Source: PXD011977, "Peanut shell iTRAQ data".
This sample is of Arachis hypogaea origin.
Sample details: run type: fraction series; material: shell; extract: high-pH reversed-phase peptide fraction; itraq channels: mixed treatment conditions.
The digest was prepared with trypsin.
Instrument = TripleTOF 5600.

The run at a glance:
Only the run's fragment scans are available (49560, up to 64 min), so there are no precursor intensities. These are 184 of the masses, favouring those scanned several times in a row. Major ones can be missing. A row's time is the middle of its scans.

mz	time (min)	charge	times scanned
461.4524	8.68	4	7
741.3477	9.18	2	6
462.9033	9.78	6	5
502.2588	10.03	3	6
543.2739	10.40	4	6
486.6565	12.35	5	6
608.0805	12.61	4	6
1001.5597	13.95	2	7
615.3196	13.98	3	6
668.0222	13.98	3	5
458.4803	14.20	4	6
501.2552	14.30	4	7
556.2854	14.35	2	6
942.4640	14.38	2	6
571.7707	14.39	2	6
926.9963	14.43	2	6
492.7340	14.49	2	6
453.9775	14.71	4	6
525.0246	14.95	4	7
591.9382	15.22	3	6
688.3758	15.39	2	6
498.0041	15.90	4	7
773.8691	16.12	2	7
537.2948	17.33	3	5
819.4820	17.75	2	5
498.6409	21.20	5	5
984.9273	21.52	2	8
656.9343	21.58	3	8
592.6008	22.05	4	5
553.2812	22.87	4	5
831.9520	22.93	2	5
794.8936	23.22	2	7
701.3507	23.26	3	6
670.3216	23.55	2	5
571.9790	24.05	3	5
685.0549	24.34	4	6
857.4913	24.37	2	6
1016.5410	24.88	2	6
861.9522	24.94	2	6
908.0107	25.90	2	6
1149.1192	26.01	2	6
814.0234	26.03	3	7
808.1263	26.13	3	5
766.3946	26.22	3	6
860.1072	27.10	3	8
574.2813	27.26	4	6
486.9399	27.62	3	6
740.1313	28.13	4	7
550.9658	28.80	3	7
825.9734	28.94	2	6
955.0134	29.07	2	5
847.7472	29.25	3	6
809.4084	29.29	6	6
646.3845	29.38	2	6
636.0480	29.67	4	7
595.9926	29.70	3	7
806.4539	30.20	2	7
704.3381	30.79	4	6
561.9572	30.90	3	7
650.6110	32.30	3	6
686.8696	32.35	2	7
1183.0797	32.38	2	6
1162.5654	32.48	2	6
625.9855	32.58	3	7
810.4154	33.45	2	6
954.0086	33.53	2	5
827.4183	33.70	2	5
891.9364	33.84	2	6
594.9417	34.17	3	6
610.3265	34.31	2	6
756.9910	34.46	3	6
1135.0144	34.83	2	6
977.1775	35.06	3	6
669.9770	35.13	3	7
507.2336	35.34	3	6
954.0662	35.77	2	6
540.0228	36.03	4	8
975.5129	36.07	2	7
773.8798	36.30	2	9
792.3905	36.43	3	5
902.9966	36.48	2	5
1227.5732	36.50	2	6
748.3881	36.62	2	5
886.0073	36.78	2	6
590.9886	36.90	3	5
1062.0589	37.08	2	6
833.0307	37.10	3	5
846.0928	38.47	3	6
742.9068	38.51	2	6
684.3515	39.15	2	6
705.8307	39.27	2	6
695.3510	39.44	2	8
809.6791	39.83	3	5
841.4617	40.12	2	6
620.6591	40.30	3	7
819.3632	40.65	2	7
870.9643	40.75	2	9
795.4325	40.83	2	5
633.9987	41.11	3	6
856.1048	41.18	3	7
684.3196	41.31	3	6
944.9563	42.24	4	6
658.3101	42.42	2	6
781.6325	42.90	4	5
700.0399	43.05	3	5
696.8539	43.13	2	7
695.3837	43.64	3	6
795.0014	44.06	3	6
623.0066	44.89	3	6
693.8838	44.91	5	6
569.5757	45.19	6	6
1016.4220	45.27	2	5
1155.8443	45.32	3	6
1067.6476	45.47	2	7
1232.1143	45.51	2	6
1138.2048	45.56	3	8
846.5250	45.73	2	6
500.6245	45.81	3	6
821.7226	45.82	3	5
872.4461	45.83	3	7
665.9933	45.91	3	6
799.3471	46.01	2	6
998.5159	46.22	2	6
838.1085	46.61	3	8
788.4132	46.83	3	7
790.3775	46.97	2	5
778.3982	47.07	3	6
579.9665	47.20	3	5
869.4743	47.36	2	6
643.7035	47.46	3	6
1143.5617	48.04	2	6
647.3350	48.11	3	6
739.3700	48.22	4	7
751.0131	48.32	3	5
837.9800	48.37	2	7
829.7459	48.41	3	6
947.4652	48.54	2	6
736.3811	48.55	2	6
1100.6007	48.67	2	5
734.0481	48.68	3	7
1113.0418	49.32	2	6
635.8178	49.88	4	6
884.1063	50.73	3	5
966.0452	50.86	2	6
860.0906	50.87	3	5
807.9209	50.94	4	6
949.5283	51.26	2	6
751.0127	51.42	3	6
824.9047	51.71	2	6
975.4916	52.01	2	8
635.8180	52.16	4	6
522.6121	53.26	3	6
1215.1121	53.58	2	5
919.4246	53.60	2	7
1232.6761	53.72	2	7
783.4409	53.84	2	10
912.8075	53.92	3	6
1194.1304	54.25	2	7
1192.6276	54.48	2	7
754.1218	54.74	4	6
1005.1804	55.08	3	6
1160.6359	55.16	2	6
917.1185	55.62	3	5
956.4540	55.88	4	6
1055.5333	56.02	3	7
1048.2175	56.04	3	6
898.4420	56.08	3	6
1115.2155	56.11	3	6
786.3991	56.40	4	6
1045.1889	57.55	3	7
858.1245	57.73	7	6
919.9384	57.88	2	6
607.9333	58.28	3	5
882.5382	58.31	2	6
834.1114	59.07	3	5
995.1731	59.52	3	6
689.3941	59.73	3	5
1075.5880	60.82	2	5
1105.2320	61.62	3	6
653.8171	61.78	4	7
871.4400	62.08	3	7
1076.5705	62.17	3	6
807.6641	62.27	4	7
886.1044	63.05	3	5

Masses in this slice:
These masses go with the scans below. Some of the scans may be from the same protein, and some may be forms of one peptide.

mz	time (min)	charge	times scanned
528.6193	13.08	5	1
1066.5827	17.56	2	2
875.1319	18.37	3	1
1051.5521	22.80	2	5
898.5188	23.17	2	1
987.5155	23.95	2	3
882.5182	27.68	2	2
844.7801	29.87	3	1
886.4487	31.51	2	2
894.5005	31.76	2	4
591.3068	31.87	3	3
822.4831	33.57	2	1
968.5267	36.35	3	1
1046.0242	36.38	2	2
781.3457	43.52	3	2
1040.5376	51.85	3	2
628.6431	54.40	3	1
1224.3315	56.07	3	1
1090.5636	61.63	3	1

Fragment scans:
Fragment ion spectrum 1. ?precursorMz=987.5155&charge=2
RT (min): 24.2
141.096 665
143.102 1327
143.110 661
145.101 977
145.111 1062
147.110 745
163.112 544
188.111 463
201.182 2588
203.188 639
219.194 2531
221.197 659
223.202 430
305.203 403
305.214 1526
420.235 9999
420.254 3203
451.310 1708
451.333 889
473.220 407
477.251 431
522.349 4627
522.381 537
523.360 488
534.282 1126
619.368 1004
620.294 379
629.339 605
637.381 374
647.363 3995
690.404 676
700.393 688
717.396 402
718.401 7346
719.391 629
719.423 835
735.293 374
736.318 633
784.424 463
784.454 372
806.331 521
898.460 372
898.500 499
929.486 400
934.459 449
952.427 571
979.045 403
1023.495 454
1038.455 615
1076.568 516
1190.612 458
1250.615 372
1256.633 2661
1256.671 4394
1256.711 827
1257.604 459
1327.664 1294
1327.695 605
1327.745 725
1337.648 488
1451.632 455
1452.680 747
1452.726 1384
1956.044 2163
What each peak is:
| m/z | ion |
|---|---|
| 420.235 | b1 |
| 718.401 | b5 |
| 522.349 | y2 |
| 1256.671 | y9 |
| 647.363 | b4 |
| 451.310 | y1 |
| 305.214 | whole tag |
| 1452.726 | b12 |
| 534.282 | b3 |
| 619.368 | y3-H2O |
| 700.393 | b5-H2O |
| 690.404 | a5 |
| 629.339 | b4-H2O |
| 1327.695 | y10 |
| 1076.568 | b9 |
| 898.500 | y5 |
| 1337.648 | b11 |
| 523.360 | y2 13C |
| 1190.612 | b10 |
| 477.251 | b2 |
| 473.220 | internal PGGFN |
| 979.045 | precursor-NH3++ |
| 929.486 | b8 |
| 637.381 | y3 |
| 784.454 | y4 |
Peptide matches:
* [+304.2054]-N[+0.9840]GGIAPGGFNFDAK[+304.2054] (high, 99%)
From: Xylose isomerase (Ahy_B03g064806, A0A445A0D9)

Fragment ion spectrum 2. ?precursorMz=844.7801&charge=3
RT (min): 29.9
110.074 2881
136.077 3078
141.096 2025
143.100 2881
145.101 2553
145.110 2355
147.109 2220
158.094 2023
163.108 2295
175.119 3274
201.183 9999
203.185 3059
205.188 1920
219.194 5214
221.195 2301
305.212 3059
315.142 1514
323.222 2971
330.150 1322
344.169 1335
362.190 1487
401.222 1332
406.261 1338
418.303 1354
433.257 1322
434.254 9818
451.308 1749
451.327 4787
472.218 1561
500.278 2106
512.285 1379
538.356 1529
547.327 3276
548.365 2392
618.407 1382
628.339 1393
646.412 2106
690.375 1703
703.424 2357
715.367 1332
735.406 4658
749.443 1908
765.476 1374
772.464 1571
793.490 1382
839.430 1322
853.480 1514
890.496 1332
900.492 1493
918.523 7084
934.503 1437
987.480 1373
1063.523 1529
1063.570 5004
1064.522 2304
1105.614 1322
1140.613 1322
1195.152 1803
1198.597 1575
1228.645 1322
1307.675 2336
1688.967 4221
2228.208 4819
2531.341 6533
What each peak is:
| m/z | ion |
|---|---|
| 434.254 | b1 |
| 1063.570 | y9 |
| 2228.208 | b14-NH3 |
| 735.406 | b7++ |
| 547.327 | b2 |
| 175.119 | y1 |
| 136.077 | imm. Y |
| 305.212 | whole tag |
| 1064.522 | b13-H2O++ |
| 646.412 | b3 |
| 158.094 | y1-NH3 |
| 749.443 | y6 |
| 618.407 | a3 |
| 793.490 | b4 |
| 765.476 | a4 |
| 406.261 | a1 |
Peptide matches:
* [+304.2054]-ELVFK[+304.2054]EDGQEYAQVLR (fairly high, 90%)
From: Eukaryotic translation initiation factor 4C (Ahy_A06g027631, A0A445CP78)

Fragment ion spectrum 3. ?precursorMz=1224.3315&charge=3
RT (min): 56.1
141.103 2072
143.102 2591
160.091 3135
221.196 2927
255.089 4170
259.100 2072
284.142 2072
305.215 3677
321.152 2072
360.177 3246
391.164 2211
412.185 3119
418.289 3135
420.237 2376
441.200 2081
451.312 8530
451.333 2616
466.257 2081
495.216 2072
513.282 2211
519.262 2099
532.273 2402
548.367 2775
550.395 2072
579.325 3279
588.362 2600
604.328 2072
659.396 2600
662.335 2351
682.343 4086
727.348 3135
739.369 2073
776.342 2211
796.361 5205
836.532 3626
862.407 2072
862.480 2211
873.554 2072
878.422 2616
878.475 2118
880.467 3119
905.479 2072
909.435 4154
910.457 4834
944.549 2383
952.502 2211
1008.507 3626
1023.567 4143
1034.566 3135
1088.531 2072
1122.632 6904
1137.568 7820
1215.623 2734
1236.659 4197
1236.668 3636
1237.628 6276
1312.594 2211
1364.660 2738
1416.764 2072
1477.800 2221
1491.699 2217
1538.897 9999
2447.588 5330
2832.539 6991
What each peak is:
| m/z | ion |
|---|---|
| 1538.897 | y12 |
| 451.312 | y1 |
| 1137.568 | b7 |
| 796.361 | b4 |
| 1236.659 | b8 |
| 909.435 | b5 |
| 682.343 | b3 |
| 1008.507 | b6 |
| 412.185 | internal GAPW |
| 1364.660 | b9 |
| 588.362 | y2 |
| 659.396 | y3 |
| 944.549 | y6 |
| 420.237 | b1 |
| 1477.800 | b10 |
| 873.554 | y5 |
Peptide matches:
* [+304.2054]-DFDNIVEVQLGAPWPFPPLDATATLAHK[+304.2054] (high, 99%)
From: Putative plastid-lipid-associated protein 6 (Ahy_B09g097879, A0A444XQQ0)

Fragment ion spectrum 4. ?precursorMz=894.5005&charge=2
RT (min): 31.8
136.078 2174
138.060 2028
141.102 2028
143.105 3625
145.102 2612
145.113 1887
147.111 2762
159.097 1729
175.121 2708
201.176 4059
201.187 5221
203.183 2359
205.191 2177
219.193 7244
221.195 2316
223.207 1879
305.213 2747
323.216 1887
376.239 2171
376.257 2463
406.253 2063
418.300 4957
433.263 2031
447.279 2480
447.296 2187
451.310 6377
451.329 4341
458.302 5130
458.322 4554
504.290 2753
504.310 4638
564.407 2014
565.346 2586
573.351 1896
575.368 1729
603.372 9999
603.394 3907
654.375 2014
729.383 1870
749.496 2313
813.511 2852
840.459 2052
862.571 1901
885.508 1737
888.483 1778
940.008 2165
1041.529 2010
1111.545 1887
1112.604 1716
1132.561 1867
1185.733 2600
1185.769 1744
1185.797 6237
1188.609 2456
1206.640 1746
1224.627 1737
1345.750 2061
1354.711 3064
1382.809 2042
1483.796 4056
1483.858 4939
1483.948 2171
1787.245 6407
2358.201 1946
What each peak is:
| m/z | ion |
|---|---|
| 451.310 | y1 |
| 305.213 | whole tag |
| 406.253 | b1 |
| 840.459 | b5 |
| 1382.809 | y10 |
| 564.407 | y2 |
| 654.375 | b3 |
| 1111.545 | b8 |
| 1206.640 | b9-H2O |
| 885.508 | precursor-H2O++ |
| 1224.627 | b9 |
Peptide matches:
* [+304.2054]-TFTGEAEALLK[+304.2054] (fairly high, 90%)
From: ATP synthase subunit alpha, chloroplastic (atpA, A0A191UJ70)

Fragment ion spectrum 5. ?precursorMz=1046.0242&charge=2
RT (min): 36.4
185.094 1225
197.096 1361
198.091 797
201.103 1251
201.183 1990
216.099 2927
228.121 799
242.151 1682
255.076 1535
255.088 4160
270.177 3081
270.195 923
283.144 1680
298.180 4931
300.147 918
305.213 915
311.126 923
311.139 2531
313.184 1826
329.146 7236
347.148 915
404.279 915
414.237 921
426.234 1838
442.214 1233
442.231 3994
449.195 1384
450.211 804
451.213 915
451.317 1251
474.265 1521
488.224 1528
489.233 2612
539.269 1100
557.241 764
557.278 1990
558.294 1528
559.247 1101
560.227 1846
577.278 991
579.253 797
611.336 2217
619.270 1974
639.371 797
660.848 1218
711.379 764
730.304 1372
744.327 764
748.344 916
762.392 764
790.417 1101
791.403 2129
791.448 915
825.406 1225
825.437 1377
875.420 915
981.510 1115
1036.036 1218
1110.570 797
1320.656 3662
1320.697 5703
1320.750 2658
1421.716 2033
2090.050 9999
What each peak is:
| m/z | ion |
|---|---|
| 329.146 | b3 |
| 1320.697 | y11 |
| 442.231 | b4 |
| 311.139 | b3-H2O |
| 611.336 | y5 |
| 1421.716 | y12 |
| 426.234 | internal TNLP |
| 474.265 | y4 |
| 197.096 | b2-H2O |
| 825.406 | y14++ |
| 660.848 | y11++ |
| 981.510 | y8 |
| 539.269 | b5 |
| 270.195 | y2-H2O |
| 414.237 | a4 |
| 1110.570 | b10 |
| 711.379 | y12++ |
Peptide matches:
* [+42.0106]-ATNLPMTPELEQIHGEIR (fairly high, 90%)
From: t-SNARE coiled-coil homology domain-containing protein (Ahy_A01g000545, A0A445EKH7)

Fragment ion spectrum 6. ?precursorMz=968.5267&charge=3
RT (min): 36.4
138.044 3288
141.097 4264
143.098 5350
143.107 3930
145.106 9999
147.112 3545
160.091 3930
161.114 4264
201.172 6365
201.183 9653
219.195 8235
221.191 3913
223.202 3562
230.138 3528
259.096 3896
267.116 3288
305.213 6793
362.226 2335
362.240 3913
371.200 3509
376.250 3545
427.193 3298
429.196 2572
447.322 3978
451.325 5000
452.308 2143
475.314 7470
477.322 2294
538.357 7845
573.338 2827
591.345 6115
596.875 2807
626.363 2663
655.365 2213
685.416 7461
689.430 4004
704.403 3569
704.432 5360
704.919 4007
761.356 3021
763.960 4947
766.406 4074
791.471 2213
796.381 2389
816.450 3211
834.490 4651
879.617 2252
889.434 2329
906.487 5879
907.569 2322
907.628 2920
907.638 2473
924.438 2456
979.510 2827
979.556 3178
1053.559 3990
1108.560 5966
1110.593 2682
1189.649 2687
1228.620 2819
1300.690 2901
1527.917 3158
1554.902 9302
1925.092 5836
What each peak is:
| m/z | ion |
|---|---|
| 1554.902 | b9 |
| 538.357 | y2 |
| 475.314 | b2 |
| 685.416 | y3 |
| 305.213 | whole tag |
| 1108.560 | y6 |
| 1925.092 | b12 |
| 704.432 | b8++ |
| 451.325 | y1 |
| 834.490 | b10++ |
| 447.322 | a2 |
| 362.240 | b1 |
| 816.450 | y4 |
| 907.628 | b3 |
| 979.510 | y5 |
| 596.875 | b6++ |
| 879.617 | a3 |
Peptide matches:
* [+304.2054]-GIK[+304.2054]PSTTNFLQEYMFSK[+304.2054] (high, 99%)
From: Mitochondrial glycoprotein (Ahy_A04g019605, A0A445DGA7)

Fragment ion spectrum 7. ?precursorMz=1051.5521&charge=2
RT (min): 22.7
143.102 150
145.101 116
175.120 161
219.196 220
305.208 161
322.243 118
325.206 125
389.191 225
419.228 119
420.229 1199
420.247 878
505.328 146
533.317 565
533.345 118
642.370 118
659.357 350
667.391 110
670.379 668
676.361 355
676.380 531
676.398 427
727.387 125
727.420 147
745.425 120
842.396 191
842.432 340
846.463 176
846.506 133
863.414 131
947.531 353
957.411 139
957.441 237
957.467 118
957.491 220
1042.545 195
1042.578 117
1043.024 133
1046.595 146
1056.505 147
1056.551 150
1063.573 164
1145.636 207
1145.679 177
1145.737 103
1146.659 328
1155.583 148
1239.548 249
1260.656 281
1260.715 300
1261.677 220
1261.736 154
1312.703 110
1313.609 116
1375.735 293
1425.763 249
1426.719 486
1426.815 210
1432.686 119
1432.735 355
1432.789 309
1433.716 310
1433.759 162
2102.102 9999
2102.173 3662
What each peak is:
| m/z | ion |
|---|---|
| 2102.102 | precursor |
| 420.247 | b1 |
| 670.379 | b3 |
| 533.317 | b2 |
| 676.380 | y5 |
| 1426.719 | b11 |
| 1432.735 | y13 |
| 947.531 | y8 |
| 659.357 | y5-NH3 |
| 842.432 | b5 |
| 1433.716 | y13 13C |
| 1260.715 | y11 |
| 1375.735 | y12 |
| 1042.545 | precursor-H2O++ |
| 1145.679 | y10 |
| 846.463 | y7 |
| 1433.759 | y13 13C |
| 175.120 | y1 |
| 305.208 | whole tag |
| 1261.736 | y11 13C |
| 1155.583 | b8 |
| 727.420 | b4 |
| 1056.505 | b7 |
| 505.328 | a2 |
| 1046.595 | y9 |
| 1043.024 | precursor-NH3++ |
| 957.467 | b6 |
| 642.370 | a3 |
Peptide matches:
* [+304.2054]-DIHGN[+0.9840]DVVTGIPYQIR (high, 98%)
From: Uncharacterized protein (Ahy_B05g074259, A0A444YYC7)

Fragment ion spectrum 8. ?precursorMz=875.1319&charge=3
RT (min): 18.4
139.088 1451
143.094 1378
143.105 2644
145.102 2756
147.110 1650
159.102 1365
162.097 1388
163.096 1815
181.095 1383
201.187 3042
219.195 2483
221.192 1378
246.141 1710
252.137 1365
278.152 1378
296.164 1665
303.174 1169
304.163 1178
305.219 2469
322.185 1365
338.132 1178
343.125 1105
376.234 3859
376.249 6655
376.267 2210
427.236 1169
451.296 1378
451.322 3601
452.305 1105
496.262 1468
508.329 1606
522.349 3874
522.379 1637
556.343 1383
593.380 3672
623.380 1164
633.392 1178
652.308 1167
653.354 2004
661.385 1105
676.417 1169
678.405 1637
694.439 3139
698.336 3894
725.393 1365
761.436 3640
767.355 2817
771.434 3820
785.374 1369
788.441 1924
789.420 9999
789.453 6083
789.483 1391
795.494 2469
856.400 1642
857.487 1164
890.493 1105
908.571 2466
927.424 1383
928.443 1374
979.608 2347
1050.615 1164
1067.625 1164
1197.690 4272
What each peak is:
| m/z | ion |
|---|---|
| 376.249 | b1 |
| 789.453 | b5 |
| 1197.690 | b9 |
| 522.349 | y2 |
| 771.434 | b5-H2O |
| 593.380 | y3 |
| 761.436 | y13-H2O++ |
| 451.322 | y1 |
| 694.439 | y4 |
| 795.494 | y5 |
| 908.571 | y6 |
| 979.608 | y7 |
| 296.164 | internal PPT |
| 556.343 | b3-H2O |
| 278.152 | internal PPT-H2O |
| 633.392 | a4 |
| 676.417 | y4-H2O |
| 1050.615 | y8 |
| 661.385 | b4 |
Peptide matches:
* [+304.2054]-APTSQPPTLSSDSAALTTAAK[+304.2054] (high, 99%)
From: Eukaryotic translation initiation factor 4G (Ahy_A06g029968, A0A445CUS7)

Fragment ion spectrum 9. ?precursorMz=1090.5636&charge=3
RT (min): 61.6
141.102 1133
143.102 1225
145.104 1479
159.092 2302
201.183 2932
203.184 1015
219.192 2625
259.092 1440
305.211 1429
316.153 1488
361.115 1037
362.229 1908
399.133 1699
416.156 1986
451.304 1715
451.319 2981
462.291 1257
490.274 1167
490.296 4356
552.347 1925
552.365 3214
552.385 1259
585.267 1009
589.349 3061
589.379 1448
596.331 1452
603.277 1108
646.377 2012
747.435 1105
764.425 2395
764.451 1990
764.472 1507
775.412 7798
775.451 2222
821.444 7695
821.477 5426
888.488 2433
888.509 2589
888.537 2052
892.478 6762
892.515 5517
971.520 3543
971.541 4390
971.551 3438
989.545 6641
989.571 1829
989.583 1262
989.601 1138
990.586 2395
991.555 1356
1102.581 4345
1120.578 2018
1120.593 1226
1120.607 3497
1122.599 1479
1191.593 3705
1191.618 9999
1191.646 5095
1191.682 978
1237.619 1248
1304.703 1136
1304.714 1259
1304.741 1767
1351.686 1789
What each peak is:
| m/z | ion |
|---|---|
| 775.412 | b5 |
| 989.545 | b7 |
| 892.515 | y6 |
| 821.477 | y5 |
| 1191.646 | b9 |
| 490.296 | b2 |
| 1102.581 | b8-H2O |
| 1191.593 | y19++ |
| 971.551 | b7-H2O |
| 552.365 | y2 |
| 589.349 | b3 |
| 451.319 | y1 |
| 888.509 | b6 |
| 159.092 | imm. W |
| 646.377 | b4 |
| 764.451 | y4 |
| 416.156 | internal WND |
| 362.229 | b1 |
| 1351.686 | y10 |
| 316.153 | internal LSD |
| 1122.599 | y8 |
| 305.211 | whole tag |
| 991.555 | y7 |
| 1304.714 | b10 |
| 462.291 | a2 |
| 1237.619 | y9 |
| 1120.593 | b8 |
| 747.435 | y4-NH3 |
| 361.115 | internal NDM |
Peptide matches:
* [+304.2054]-GQVGELTMALSDLLWNDMVAGPDTK[+304.2054] (high, 99%)
From: aminodeoxychorismate lyase (Ahy_B08g092532, A0A444Y468)

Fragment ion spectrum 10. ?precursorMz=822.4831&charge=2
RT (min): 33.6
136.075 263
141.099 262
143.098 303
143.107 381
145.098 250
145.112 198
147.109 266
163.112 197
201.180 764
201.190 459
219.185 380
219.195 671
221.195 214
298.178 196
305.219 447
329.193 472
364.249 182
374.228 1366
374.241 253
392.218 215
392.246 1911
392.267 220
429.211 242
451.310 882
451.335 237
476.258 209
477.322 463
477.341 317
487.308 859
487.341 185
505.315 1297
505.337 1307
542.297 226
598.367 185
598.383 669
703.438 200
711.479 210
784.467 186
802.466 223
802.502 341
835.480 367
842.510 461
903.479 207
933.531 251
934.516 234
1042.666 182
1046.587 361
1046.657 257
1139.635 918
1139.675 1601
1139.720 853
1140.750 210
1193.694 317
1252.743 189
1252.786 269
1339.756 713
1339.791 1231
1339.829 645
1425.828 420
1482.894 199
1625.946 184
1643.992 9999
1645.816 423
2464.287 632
What each peak is:
| m/z | ion |
|---|---|
| 1643.992 | precursor |
| 392.246 | b1 |
| 1139.675 | y7 |
| 505.337 | b2 |
| 451.310 | y1 |
| 487.308 | b2-H2O |
| 598.383 | y2 |
| 842.510 | y4 |
| 305.219 | whole tag |
| 802.502 | b5 |
| 1193.694 | b8 |
| 477.341 | a2 |
| 1046.657 | b7 |
| 933.531 | b6 |
| 429.211 | internal PTVM |
| 542.297 | internal PTVMI |
| 711.479 | y3 |
| 703.438 | b4 |
| 298.178 | internal PTV |
| 1252.743 | y8 |
| 784.467 | b5-H2O |
| 1042.666 | y6 |
| 364.249 | a1 |
Peptide matches:
* [+304.2054]-SIPTVMIFK[+304.2054] (high, 99%)
From: Thioredoxin domain-containing protein (Ahy_A03g014668, A0A445DYH0)

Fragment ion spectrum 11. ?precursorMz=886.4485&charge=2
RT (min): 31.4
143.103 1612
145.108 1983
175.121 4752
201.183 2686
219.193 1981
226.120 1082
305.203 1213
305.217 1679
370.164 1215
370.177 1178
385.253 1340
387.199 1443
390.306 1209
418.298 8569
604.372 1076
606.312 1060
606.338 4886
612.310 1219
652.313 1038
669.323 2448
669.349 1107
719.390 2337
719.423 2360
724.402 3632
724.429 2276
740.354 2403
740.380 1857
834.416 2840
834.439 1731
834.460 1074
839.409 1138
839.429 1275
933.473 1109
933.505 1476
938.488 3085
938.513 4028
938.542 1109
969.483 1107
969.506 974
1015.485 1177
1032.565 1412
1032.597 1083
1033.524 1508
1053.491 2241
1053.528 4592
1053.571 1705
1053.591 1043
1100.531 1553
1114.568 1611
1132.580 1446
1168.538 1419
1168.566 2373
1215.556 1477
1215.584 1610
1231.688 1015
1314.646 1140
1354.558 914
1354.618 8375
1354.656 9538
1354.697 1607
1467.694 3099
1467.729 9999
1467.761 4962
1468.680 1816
What each peak is:
| m/z | ion |
|---|---|
| 1354.656 | y12 |
| 418.298 | b1 |
| 175.121 | y1 |
| 1053.528 | y10 |
| 938.513 | y9 |
| 669.323 | y6 |
| 1168.566 | y11 |
| 719.390 | b3 |
| 740.380 | y7 |
| 834.439 | b4 |
| 305.217 | whole tag |
| 933.505 | b5 |
| 387.199 | y3 |
| 1032.565 | b6 |
| 839.429 | y8 |
| 612.310 | y5 |
| 390.306 | a1 |
| 370.177 | y3-NH3 |
| 226.120 | internal AGP |
| 604.372 | b2 |
| 652.313 | y6-NH3 |
Peptide matches:
* [+304.2054]-LWDDVVAGPQPDR (high, 99%)
From: Auxin-repressed protein (Ahy_A03g011537, A0A445DR17)

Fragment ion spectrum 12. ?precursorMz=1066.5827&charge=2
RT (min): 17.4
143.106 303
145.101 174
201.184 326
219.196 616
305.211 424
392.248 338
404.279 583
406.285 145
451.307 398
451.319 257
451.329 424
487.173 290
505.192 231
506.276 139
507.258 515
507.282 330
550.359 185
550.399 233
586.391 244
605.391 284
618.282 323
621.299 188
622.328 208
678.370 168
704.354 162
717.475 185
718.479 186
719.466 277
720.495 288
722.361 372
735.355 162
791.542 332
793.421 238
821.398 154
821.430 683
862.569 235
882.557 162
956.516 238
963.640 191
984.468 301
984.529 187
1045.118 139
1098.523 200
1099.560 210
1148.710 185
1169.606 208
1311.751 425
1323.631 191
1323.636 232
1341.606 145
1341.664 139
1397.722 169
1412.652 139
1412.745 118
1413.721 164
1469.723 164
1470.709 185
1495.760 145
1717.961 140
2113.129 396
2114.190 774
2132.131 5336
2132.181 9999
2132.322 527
What each peak is:
| m/z | ion |
|---|---|
| 2132.181 | precursor |
| 821.430 | b5 |
| 1311.751 | y10 |
| 305.211 | whole tag |
| 722.361 | b4 |
| 392.248 | b1 |
| 791.542 | y5 |
| 507.282 | b2 |
| 984.468 | b6 |
| 720.495 | y4 |
| 451.319 | y1 |
| 862.569 | y6 |
| 550.399 | y2 |
| 1323.636 | b10-H2O |
| 1169.606 | b8 |
| 1098.523 | b7 |
| 963.640 | y7 |
| 621.299 | b3 |
| 1148.710 | y9 |
| 1470.709 | b12 13C |
| 1469.723 | b12 |
| 704.354 | b4-H2O |
| 1341.664 | b10 |
| 1412.652 | b11 |
Peptide matches:
* [+304.2054]-SN[+0.9840]NTVYNATAAGIVK[+304.2054] (medium, 65%)
* [+304.2054]-SNN[+0.9840]TVYNATAAGIVK[+304.2054] (very low, 35%)
The site of the modification is ambiguous.
From: Cytochrome f (petA, A0A191UJ85)

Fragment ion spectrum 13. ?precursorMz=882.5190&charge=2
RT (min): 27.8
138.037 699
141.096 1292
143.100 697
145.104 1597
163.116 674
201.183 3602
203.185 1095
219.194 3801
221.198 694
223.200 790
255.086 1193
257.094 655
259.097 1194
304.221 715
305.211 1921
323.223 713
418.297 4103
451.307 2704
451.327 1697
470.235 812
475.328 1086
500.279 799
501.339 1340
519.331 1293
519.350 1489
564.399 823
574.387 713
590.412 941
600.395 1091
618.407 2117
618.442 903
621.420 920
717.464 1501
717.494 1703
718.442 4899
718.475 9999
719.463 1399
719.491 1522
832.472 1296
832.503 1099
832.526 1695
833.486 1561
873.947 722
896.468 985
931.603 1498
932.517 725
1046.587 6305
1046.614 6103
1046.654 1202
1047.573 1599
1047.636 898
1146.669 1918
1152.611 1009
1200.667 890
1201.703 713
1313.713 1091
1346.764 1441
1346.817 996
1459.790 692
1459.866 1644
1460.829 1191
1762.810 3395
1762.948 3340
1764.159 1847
What each peak is:
| m/z | ion |
|---|---|
| 718.475 | y4 |
| 1046.614 | b7 |
| 418.297 | b1 |
| 618.407 | b3 |
| 305.211 | whole tag |
| 1146.669 | y8 |
| 717.494 | b4 |
| 451.327 | y1 |
| 1047.573 | y7 |
| 833.486 | y5 |
| 931.603 | b6 |
| 519.350 | b2 |
| 1346.764 | y10 |
| 501.339 | b2-H2O |
| 832.503 | b5 |
| 600.395 | b3-H2O |
| 1313.713 | b10 |
| 590.412 | a3 |
| 621.420 | y3 |
| 1200.667 | b9 |
| 564.399 | y2 |
Peptide matches:
* [+304.2054]-LTVVDVDPGLK[+304.2054] (high, 99%)
From: Elongation factor P (Ahy_B04g071471, A0A444ZKS3)

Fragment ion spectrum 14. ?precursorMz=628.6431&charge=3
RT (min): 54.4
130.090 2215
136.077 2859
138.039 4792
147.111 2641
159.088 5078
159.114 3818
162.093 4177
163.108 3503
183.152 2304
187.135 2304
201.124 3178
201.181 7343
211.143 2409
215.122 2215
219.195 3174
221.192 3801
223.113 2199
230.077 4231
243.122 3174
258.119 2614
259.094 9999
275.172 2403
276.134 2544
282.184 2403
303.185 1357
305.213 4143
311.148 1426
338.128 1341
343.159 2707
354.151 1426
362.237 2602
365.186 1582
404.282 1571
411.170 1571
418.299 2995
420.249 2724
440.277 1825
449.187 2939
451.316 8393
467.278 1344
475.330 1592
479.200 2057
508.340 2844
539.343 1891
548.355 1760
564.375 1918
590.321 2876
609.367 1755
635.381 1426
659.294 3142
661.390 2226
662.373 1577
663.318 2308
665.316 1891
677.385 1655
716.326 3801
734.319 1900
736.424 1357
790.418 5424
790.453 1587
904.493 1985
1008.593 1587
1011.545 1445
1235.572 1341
What each peak is: no assignments
Peptide matches: none found

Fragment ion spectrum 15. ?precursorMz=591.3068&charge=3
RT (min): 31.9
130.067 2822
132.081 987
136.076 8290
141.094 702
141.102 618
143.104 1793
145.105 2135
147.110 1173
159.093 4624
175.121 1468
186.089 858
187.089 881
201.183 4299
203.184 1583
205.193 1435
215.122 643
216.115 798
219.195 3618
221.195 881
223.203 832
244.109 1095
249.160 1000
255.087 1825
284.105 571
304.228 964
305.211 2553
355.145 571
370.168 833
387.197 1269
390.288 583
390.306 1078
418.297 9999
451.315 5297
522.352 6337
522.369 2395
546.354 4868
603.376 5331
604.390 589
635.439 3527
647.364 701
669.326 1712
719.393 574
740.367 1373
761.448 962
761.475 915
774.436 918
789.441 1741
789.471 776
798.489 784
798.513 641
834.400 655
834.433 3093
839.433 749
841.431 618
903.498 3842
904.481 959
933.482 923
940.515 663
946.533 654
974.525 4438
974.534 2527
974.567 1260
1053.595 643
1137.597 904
The same neutral mass as scan 11, at another charge. The peaks in common include that scan's b1, b3, b4, y1, y3, y6, y7 and y8.
What each peak is:
| m/z | ion |
|---|---|
| 418.297 | b1 |
| 159.093 | imm. W |
| 834.433 | b4 |
| 305.211 | whole tag |
| 669.326 | y6 |
| 175.121 | y1 |
| 740.367 | y7 |
| 387.197 | y3 |
| 390.306 | a1 |
| 933.482 | b5 |
| 370.168 | y3-NH3 |
| 839.433 | y8 |
| 604.390 | b2 |
| 719.393 | b3 |
Peptide matches:
* [+304.2054]-LWDDVVAGPQPDR (high, 99%)
From: Auxin-repressed protein (Ahy_A03g011537, A0A445DR17)

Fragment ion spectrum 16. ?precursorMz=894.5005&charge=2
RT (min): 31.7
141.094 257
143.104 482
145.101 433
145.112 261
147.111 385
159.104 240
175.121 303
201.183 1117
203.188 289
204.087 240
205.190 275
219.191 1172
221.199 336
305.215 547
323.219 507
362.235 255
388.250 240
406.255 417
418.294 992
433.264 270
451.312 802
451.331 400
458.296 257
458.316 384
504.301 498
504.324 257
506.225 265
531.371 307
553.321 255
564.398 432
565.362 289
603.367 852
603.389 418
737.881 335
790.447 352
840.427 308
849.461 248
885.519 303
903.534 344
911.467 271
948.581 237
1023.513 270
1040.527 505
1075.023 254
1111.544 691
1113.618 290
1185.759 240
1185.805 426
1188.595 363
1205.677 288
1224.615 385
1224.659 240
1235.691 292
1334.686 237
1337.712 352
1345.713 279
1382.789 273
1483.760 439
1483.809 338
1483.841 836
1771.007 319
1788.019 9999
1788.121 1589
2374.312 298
Same precursor as scan 4 and at about the same time. The peaks in common include that scan's b1, b8, b9, y1, y2 and y10.
What each peak is:
| m/z | ion |
|---|---|
| 1788.019 | precursor |
| 451.312 | y1 |
| 1111.544 | b8 |
| 1040.527 | b7 |
| 564.398 | y2 |
| 406.255 | b1 |
| 1224.615 | b9 |
| 1337.712 | b10 |
| 840.427 | b5 |
| 885.519 | precursor-H2O++ |
| 1235.691 | y9 |
| 1382.789 | y10 |
| 911.467 | b6 |
| 553.321 | b2 |
| 948.581 | y6 |
Peptide matches:
* [+304.2054]-TFTGEAEALLK[+304.2054] (fairly high, 90%)
From: ATP synthase subunit alpha, chloroplastic (atpA, A0A191UJ70)

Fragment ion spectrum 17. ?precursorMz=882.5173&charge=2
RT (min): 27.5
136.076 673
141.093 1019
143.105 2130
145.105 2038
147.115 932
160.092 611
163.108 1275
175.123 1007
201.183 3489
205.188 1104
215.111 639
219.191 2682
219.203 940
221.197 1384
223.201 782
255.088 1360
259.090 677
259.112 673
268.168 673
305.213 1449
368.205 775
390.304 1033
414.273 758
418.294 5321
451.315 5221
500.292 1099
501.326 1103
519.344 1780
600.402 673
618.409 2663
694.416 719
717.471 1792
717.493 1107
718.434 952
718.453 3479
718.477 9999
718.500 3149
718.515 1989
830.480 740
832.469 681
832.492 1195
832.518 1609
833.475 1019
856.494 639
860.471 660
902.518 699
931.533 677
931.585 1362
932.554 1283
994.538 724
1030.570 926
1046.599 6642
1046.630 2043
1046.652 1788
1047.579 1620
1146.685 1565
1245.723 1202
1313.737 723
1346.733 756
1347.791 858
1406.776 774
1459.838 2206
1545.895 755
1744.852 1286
The same precursor as scan 13 and at about the same time. The peaks in common include scan 13's b6, b7, b10, y1, y4, y5, y7 and y8.
What each peak is:
| m/z | ion |
|---|---|
| 718.477 | y4 |
| 1046.599 | b7 |
| 418.294 | b1 |
| 451.315 | y1 |
| 618.409 | b3 |
| 717.471 | b4 |
| 519.344 | b2 |
| 1047.579 | y7 |
| 832.518 | b5 |
| 1146.685 | y8 |
| 305.213 | whole tag |
| 931.585 | b6 |
| 932.554 | y6 |
| 1245.723 | y9 |
| 501.326 | b2-H2O |
| 390.304 | a1 |
| 833.475 | y5 |
| 1030.570 | y7-NH3 |
| 1346.733 | y10 |
| 1313.737 | b10 |
| 268.168 | internal PGL |
| 600.402 | b3-H2O |
Peptide matches:
* [+304.2054]-LTVVDVDPGLK[+304.2054] (high, 99%)
From: Elongation factor P (Ahy_B04g071471, A0A444ZKS3)

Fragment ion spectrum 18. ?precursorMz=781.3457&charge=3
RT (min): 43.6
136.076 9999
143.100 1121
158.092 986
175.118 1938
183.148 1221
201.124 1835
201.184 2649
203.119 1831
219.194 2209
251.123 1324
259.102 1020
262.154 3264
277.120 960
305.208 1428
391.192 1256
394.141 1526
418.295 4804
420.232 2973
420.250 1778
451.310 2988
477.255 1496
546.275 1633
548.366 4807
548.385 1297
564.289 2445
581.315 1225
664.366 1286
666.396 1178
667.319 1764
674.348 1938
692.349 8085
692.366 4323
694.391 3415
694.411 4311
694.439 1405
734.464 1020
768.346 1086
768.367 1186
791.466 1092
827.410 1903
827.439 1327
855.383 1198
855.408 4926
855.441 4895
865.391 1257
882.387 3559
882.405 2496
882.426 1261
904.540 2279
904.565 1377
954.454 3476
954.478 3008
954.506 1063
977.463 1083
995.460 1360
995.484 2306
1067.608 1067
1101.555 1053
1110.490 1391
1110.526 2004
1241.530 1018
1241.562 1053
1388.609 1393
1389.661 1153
What each peak is:
| m/z | ion |
|---|---|
| 136.076 | imm. Y |
| 692.349 | b4 |
| 855.408 | b5 |
| 882.387 | y7 |
| 262.154 | y2 |
| 954.478 | b6 |
| 420.232 | b1 |
| 564.289 | b3 |
| 995.484 | y8 |
| 175.118 | y1 |
| 674.348 | b4-H2O |
| 827.410 | a5 |
| 546.275 | b3-H2O |
| 394.141 | internal FMD |
| 477.255 | b2 |
| 305.208 | whole tag |
| 1388.609 | y11 |
| 1110.490 | y9 |
| 391.192 | y3 |
| 768.346 | y6 |
| 977.463 | y8-H2O |
| 1101.555 | b7 |
| 1241.562 | y10 |
| 259.102 | internal FE-H2O |
| 158.092 | y1-NH3 |
| 277.120 | internal FE |
Peptide matches:
* [+304.2054]-DGSQYVFMDLNTFEESR (high, 99%)
From: Elongation factor P (Ahy_B04g071471, A0A444ZKS3)
Probably co-isolated: [+304.2054]-LFEPIYDQTDGGDGYVSVEVSPK[+304.2054] (4+), giving y1 451.310, y2 548.366, b3 694.411, y4 734.464, b4 791.466, b5 904.540, b6 1067.608

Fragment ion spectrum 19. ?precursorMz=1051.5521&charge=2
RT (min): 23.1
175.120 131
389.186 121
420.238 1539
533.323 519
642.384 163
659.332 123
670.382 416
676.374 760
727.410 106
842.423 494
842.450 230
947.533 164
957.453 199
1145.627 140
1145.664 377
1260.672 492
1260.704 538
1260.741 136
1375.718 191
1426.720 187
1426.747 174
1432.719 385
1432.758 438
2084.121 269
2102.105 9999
The same precursor as scan 7 and at about the same time. The peaks in common include that scan's b11, y1, y5, y8, y10, y11, y12 and y13.
What each peak is:
| m/z | ion |
|---|---|
| 2102.105 | precursor |
| 420.238 | b1 |
| 676.374 | y5 |
| 1260.704 | y11 |
| 533.323 | b2 |
| 842.423 | b5 |
| 1432.758 | y13 |
| 670.382 | b3 |
| 1145.664 | y10 |
| 957.453 | b6 |
| 1375.718 | y12 |
| 1426.747 | b11 |
| 947.533 | y8 |
| 642.384 | a3 |
| 175.120 | y1 |
| 389.186 | internal PYQ |
| 727.410 | b4 |
Peptide matches:
* [+304.2054]-DIHGN[+0.9840]DVVTGIPYQIR (high, 99%)
From: Uncharacterized protein (Ahy_B05g074259, A0A444YYC7)

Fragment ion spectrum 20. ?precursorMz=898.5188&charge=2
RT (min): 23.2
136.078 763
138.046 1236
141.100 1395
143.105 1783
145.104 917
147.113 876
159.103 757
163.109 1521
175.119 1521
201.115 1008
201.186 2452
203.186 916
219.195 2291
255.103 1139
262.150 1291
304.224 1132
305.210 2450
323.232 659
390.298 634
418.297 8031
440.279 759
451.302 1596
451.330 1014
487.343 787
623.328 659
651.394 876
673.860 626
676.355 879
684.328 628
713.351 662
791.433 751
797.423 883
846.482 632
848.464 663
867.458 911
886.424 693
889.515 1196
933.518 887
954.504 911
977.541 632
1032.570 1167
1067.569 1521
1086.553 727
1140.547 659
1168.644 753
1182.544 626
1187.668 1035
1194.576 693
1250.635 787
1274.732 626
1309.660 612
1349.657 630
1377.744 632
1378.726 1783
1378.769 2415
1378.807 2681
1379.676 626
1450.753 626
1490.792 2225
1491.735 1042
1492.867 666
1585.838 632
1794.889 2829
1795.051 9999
What each peak is:
| m/z | ion |
|---|---|
| 418.297 | b1 |
| 305.210 | whole tag |
| 1378.769 | y10 |
| 1067.569 | y7 |
| 889.515 | precursor-H2O++ |
| 451.330 | y1 |
| 867.458 | y5 |
| 954.504 | y6 |
| 651.394 | y3 |
| 487.343 | a2 |
| 1168.644 | y8 |
| 390.298 | a1 |
| 1274.732 | b9 |
Peptide matches:
* [+304.2054]-LPLTLSESEAK[+304.2054] (high, 99%)
From: Translation initiation factor eIF2B subunit delta (Ahy_B10g105958, A0A444X9C5)

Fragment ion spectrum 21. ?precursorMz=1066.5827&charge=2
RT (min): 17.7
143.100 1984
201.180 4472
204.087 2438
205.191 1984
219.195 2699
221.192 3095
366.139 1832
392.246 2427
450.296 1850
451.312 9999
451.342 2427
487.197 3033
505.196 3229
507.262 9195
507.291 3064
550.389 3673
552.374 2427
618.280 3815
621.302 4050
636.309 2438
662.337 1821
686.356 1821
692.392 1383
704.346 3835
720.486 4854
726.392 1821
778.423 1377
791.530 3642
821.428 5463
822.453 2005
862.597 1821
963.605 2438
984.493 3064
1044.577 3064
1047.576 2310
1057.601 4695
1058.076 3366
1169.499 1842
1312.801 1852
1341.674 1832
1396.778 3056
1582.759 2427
What each peak is:
| m/z | ion |
|---|---|
| 451.312 | y1 |
| 507.262 | b2 |
| 821.428 | b5 |
| 720.486 | y4 |
| 1057.601 | precursor-H2O++ |
| 621.302 | b3 |
| 704.346 | b4-H2O |
| 550.389 | y2 |
| 791.530 | y5 |
| 1058.076 | precursor-NH3++ |
| 984.493 | b6 |
| 963.605 | y7 |
| 392.246 | b1 |
| 1582.759 | b13 |
| 1341.674 | b10 |
| 862.597 | y6 |
Peptide matches:
* [+304.2054]-SN[+0.9840]NTVYNATAAGIVK[+304.2054] (fairly high, 90%)
* [+304.2054]-SNN[+0.9840]TVYNATAAGIVK[+304.2054] (very low, 10%)
The site of the modification is ambiguous.
From: Cytochrome f (petA, A0A191UJ85)

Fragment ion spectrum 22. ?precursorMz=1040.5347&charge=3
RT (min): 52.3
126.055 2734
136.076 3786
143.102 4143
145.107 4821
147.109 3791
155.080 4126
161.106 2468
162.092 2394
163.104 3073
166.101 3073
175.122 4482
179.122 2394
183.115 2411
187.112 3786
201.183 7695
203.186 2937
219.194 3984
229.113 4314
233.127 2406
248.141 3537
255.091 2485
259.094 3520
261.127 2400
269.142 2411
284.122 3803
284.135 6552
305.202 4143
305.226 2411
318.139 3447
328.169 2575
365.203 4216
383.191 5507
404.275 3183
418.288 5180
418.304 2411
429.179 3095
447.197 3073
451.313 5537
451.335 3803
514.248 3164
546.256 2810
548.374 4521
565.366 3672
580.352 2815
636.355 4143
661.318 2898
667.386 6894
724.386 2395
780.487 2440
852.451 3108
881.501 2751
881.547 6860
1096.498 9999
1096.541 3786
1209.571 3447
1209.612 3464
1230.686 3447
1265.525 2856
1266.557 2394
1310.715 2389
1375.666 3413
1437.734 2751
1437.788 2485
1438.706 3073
What each peak is:
| m/z | ion |
|---|---|
| 1096.498 | b7 |
| 667.386 | y3 |
| 881.547 | y5 |
| 451.313 | y1 |
| 383.191 | internal PGEV |
| 636.355 | b3 |
| 284.122 | internal PGE |
| 136.076 | imm. Y |
| 1209.612 | b8 |
| 1230.686 | y8 |
| 852.451 | b5 |
| 580.352 | y2 |
| 546.256 | internal PGEVY |
| 780.487 | y4 |
| 418.304 | b1 |
Peptide matches:
* [+304.2054]-ISMSEEDLLNAPGEVYSVTLSEK[+304.2054] (high, 99%)
From: Plastocyanin (Ahy_B07g088157, A0A444YDW8)

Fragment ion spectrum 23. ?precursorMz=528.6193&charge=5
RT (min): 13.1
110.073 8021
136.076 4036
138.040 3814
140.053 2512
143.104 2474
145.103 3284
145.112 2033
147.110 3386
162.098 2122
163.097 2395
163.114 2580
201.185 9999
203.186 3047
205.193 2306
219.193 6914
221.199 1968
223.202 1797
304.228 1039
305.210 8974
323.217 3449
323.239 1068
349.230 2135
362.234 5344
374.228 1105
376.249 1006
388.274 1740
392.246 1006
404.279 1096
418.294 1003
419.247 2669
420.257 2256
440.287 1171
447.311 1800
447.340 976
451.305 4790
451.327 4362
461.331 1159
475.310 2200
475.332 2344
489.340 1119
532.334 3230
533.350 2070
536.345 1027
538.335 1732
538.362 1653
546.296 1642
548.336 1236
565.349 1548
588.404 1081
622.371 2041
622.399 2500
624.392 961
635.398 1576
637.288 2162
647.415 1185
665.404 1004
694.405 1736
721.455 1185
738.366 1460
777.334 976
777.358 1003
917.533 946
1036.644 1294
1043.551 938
What each peak is: no assignments
Peptide matches: no confident match

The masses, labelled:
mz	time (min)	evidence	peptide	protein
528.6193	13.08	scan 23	no label	-
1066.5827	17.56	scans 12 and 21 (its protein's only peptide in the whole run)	[+304.2054]-SN[+0.9840]NTVYNATAAGIVK[+304.2054] (site uncertain)	petA (rests on one peptide)
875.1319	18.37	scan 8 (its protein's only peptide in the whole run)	[+304.2054]-APTSQPPTLSSDSAALTTAAK[+304.2054]	Eukaryotic translation initiation factor 4G (A0A445CUS7) (rests on one peptide)
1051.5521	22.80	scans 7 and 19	[+304.2054]-DIHGN[+0.9840]DVVTGIPYQIR	Uncharacterized protein (A0A444YYC7)
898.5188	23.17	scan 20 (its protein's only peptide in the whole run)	[+304.2054]-LPLTLSESEAK[+304.2054]	Translation initiation factor eIF2B subunit delta (A0A444X9C5) (rests on one peptide)
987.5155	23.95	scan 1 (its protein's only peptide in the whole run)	[+304.2054]-N[+0.9840]GGIAPGGFNFDAK[+304.2054]	Xylose isomerase (A0A445A0D9) (rests on one peptide)
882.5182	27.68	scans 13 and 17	[+304.2054]-LTVVDVDPGLK[+304.2054]	Elongation factor P (A0A444ZKS3)
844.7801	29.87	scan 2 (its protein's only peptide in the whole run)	[+304.2054]-ELVFK[+304.2054]EDGQEYAQVLR	Eukaryotic translation initiation factor 4C (A0A445CP78) (rests on one peptide)
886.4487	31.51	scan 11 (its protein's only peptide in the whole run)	[+304.2054]-LWDDVVAGPQPDR	Auxin-repressed protein (A0A445DR17) (rests on one peptide)
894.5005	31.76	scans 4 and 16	[+304.2054]-TFTGEAEALLK[+304.2054]	atpA
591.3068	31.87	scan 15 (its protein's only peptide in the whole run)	[+304.2054]-LWDDVVAGPQPDR	Auxin-repressed protein (A0A445DR17) (rests on one peptide)
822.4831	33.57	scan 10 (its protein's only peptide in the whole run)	[+304.2054]-SIPTVMIFK[+304.2054]	Thioredoxin domain-containing protein (A0A445DYH0) (rests on one peptide)
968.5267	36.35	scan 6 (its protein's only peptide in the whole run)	[+304.2054]-GIK[+304.2054]PSTTNFLQEYMFSK[+304.2054]	Mitochondrial glycoprotein (A0A445DGA7) (rests on one peptide)
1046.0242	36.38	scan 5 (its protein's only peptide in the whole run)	[+42.0106]-ATNLPMTPELEQIHGEIR	t-SNARE coiled-coil homology domain-containing protein (A0A445EKH7) (rests on one peptide)
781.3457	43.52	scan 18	[+304.2054]-DGSQYVFMDLNTFEESR	Elongation factor P (A0A444ZKS3)
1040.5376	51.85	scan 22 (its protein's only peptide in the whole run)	[+304.2054]-ISMSEEDLLNAPGEVYSVTLSEK[+304.2054]	Plastocyanin (A0A444YDW8) (rests on one peptide)
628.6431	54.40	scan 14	no label	-
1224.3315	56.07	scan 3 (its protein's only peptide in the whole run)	[+304.2054]-DFDNIVEVQLGAPWPFPPLDATATLAHK[+304.2054]	Putative plastid-lipid-associated protein 6 (A0A444XQQ0) (rests on one peptide)
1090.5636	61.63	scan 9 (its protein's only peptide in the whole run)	[+304.2054]-GQVGELTMALSDLLWNDMVAGPDTK[+304.2054]	aminodeoxychorismate lyase (A0A444Y468) (rests on one peptide)

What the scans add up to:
- Scans 13, 17 and 18: 2 peptides of Elongation factor P (Ahy_B04g071471, A0A444ZKS3). These scans cover residues 128-144 and 183-193 of its 237 residues.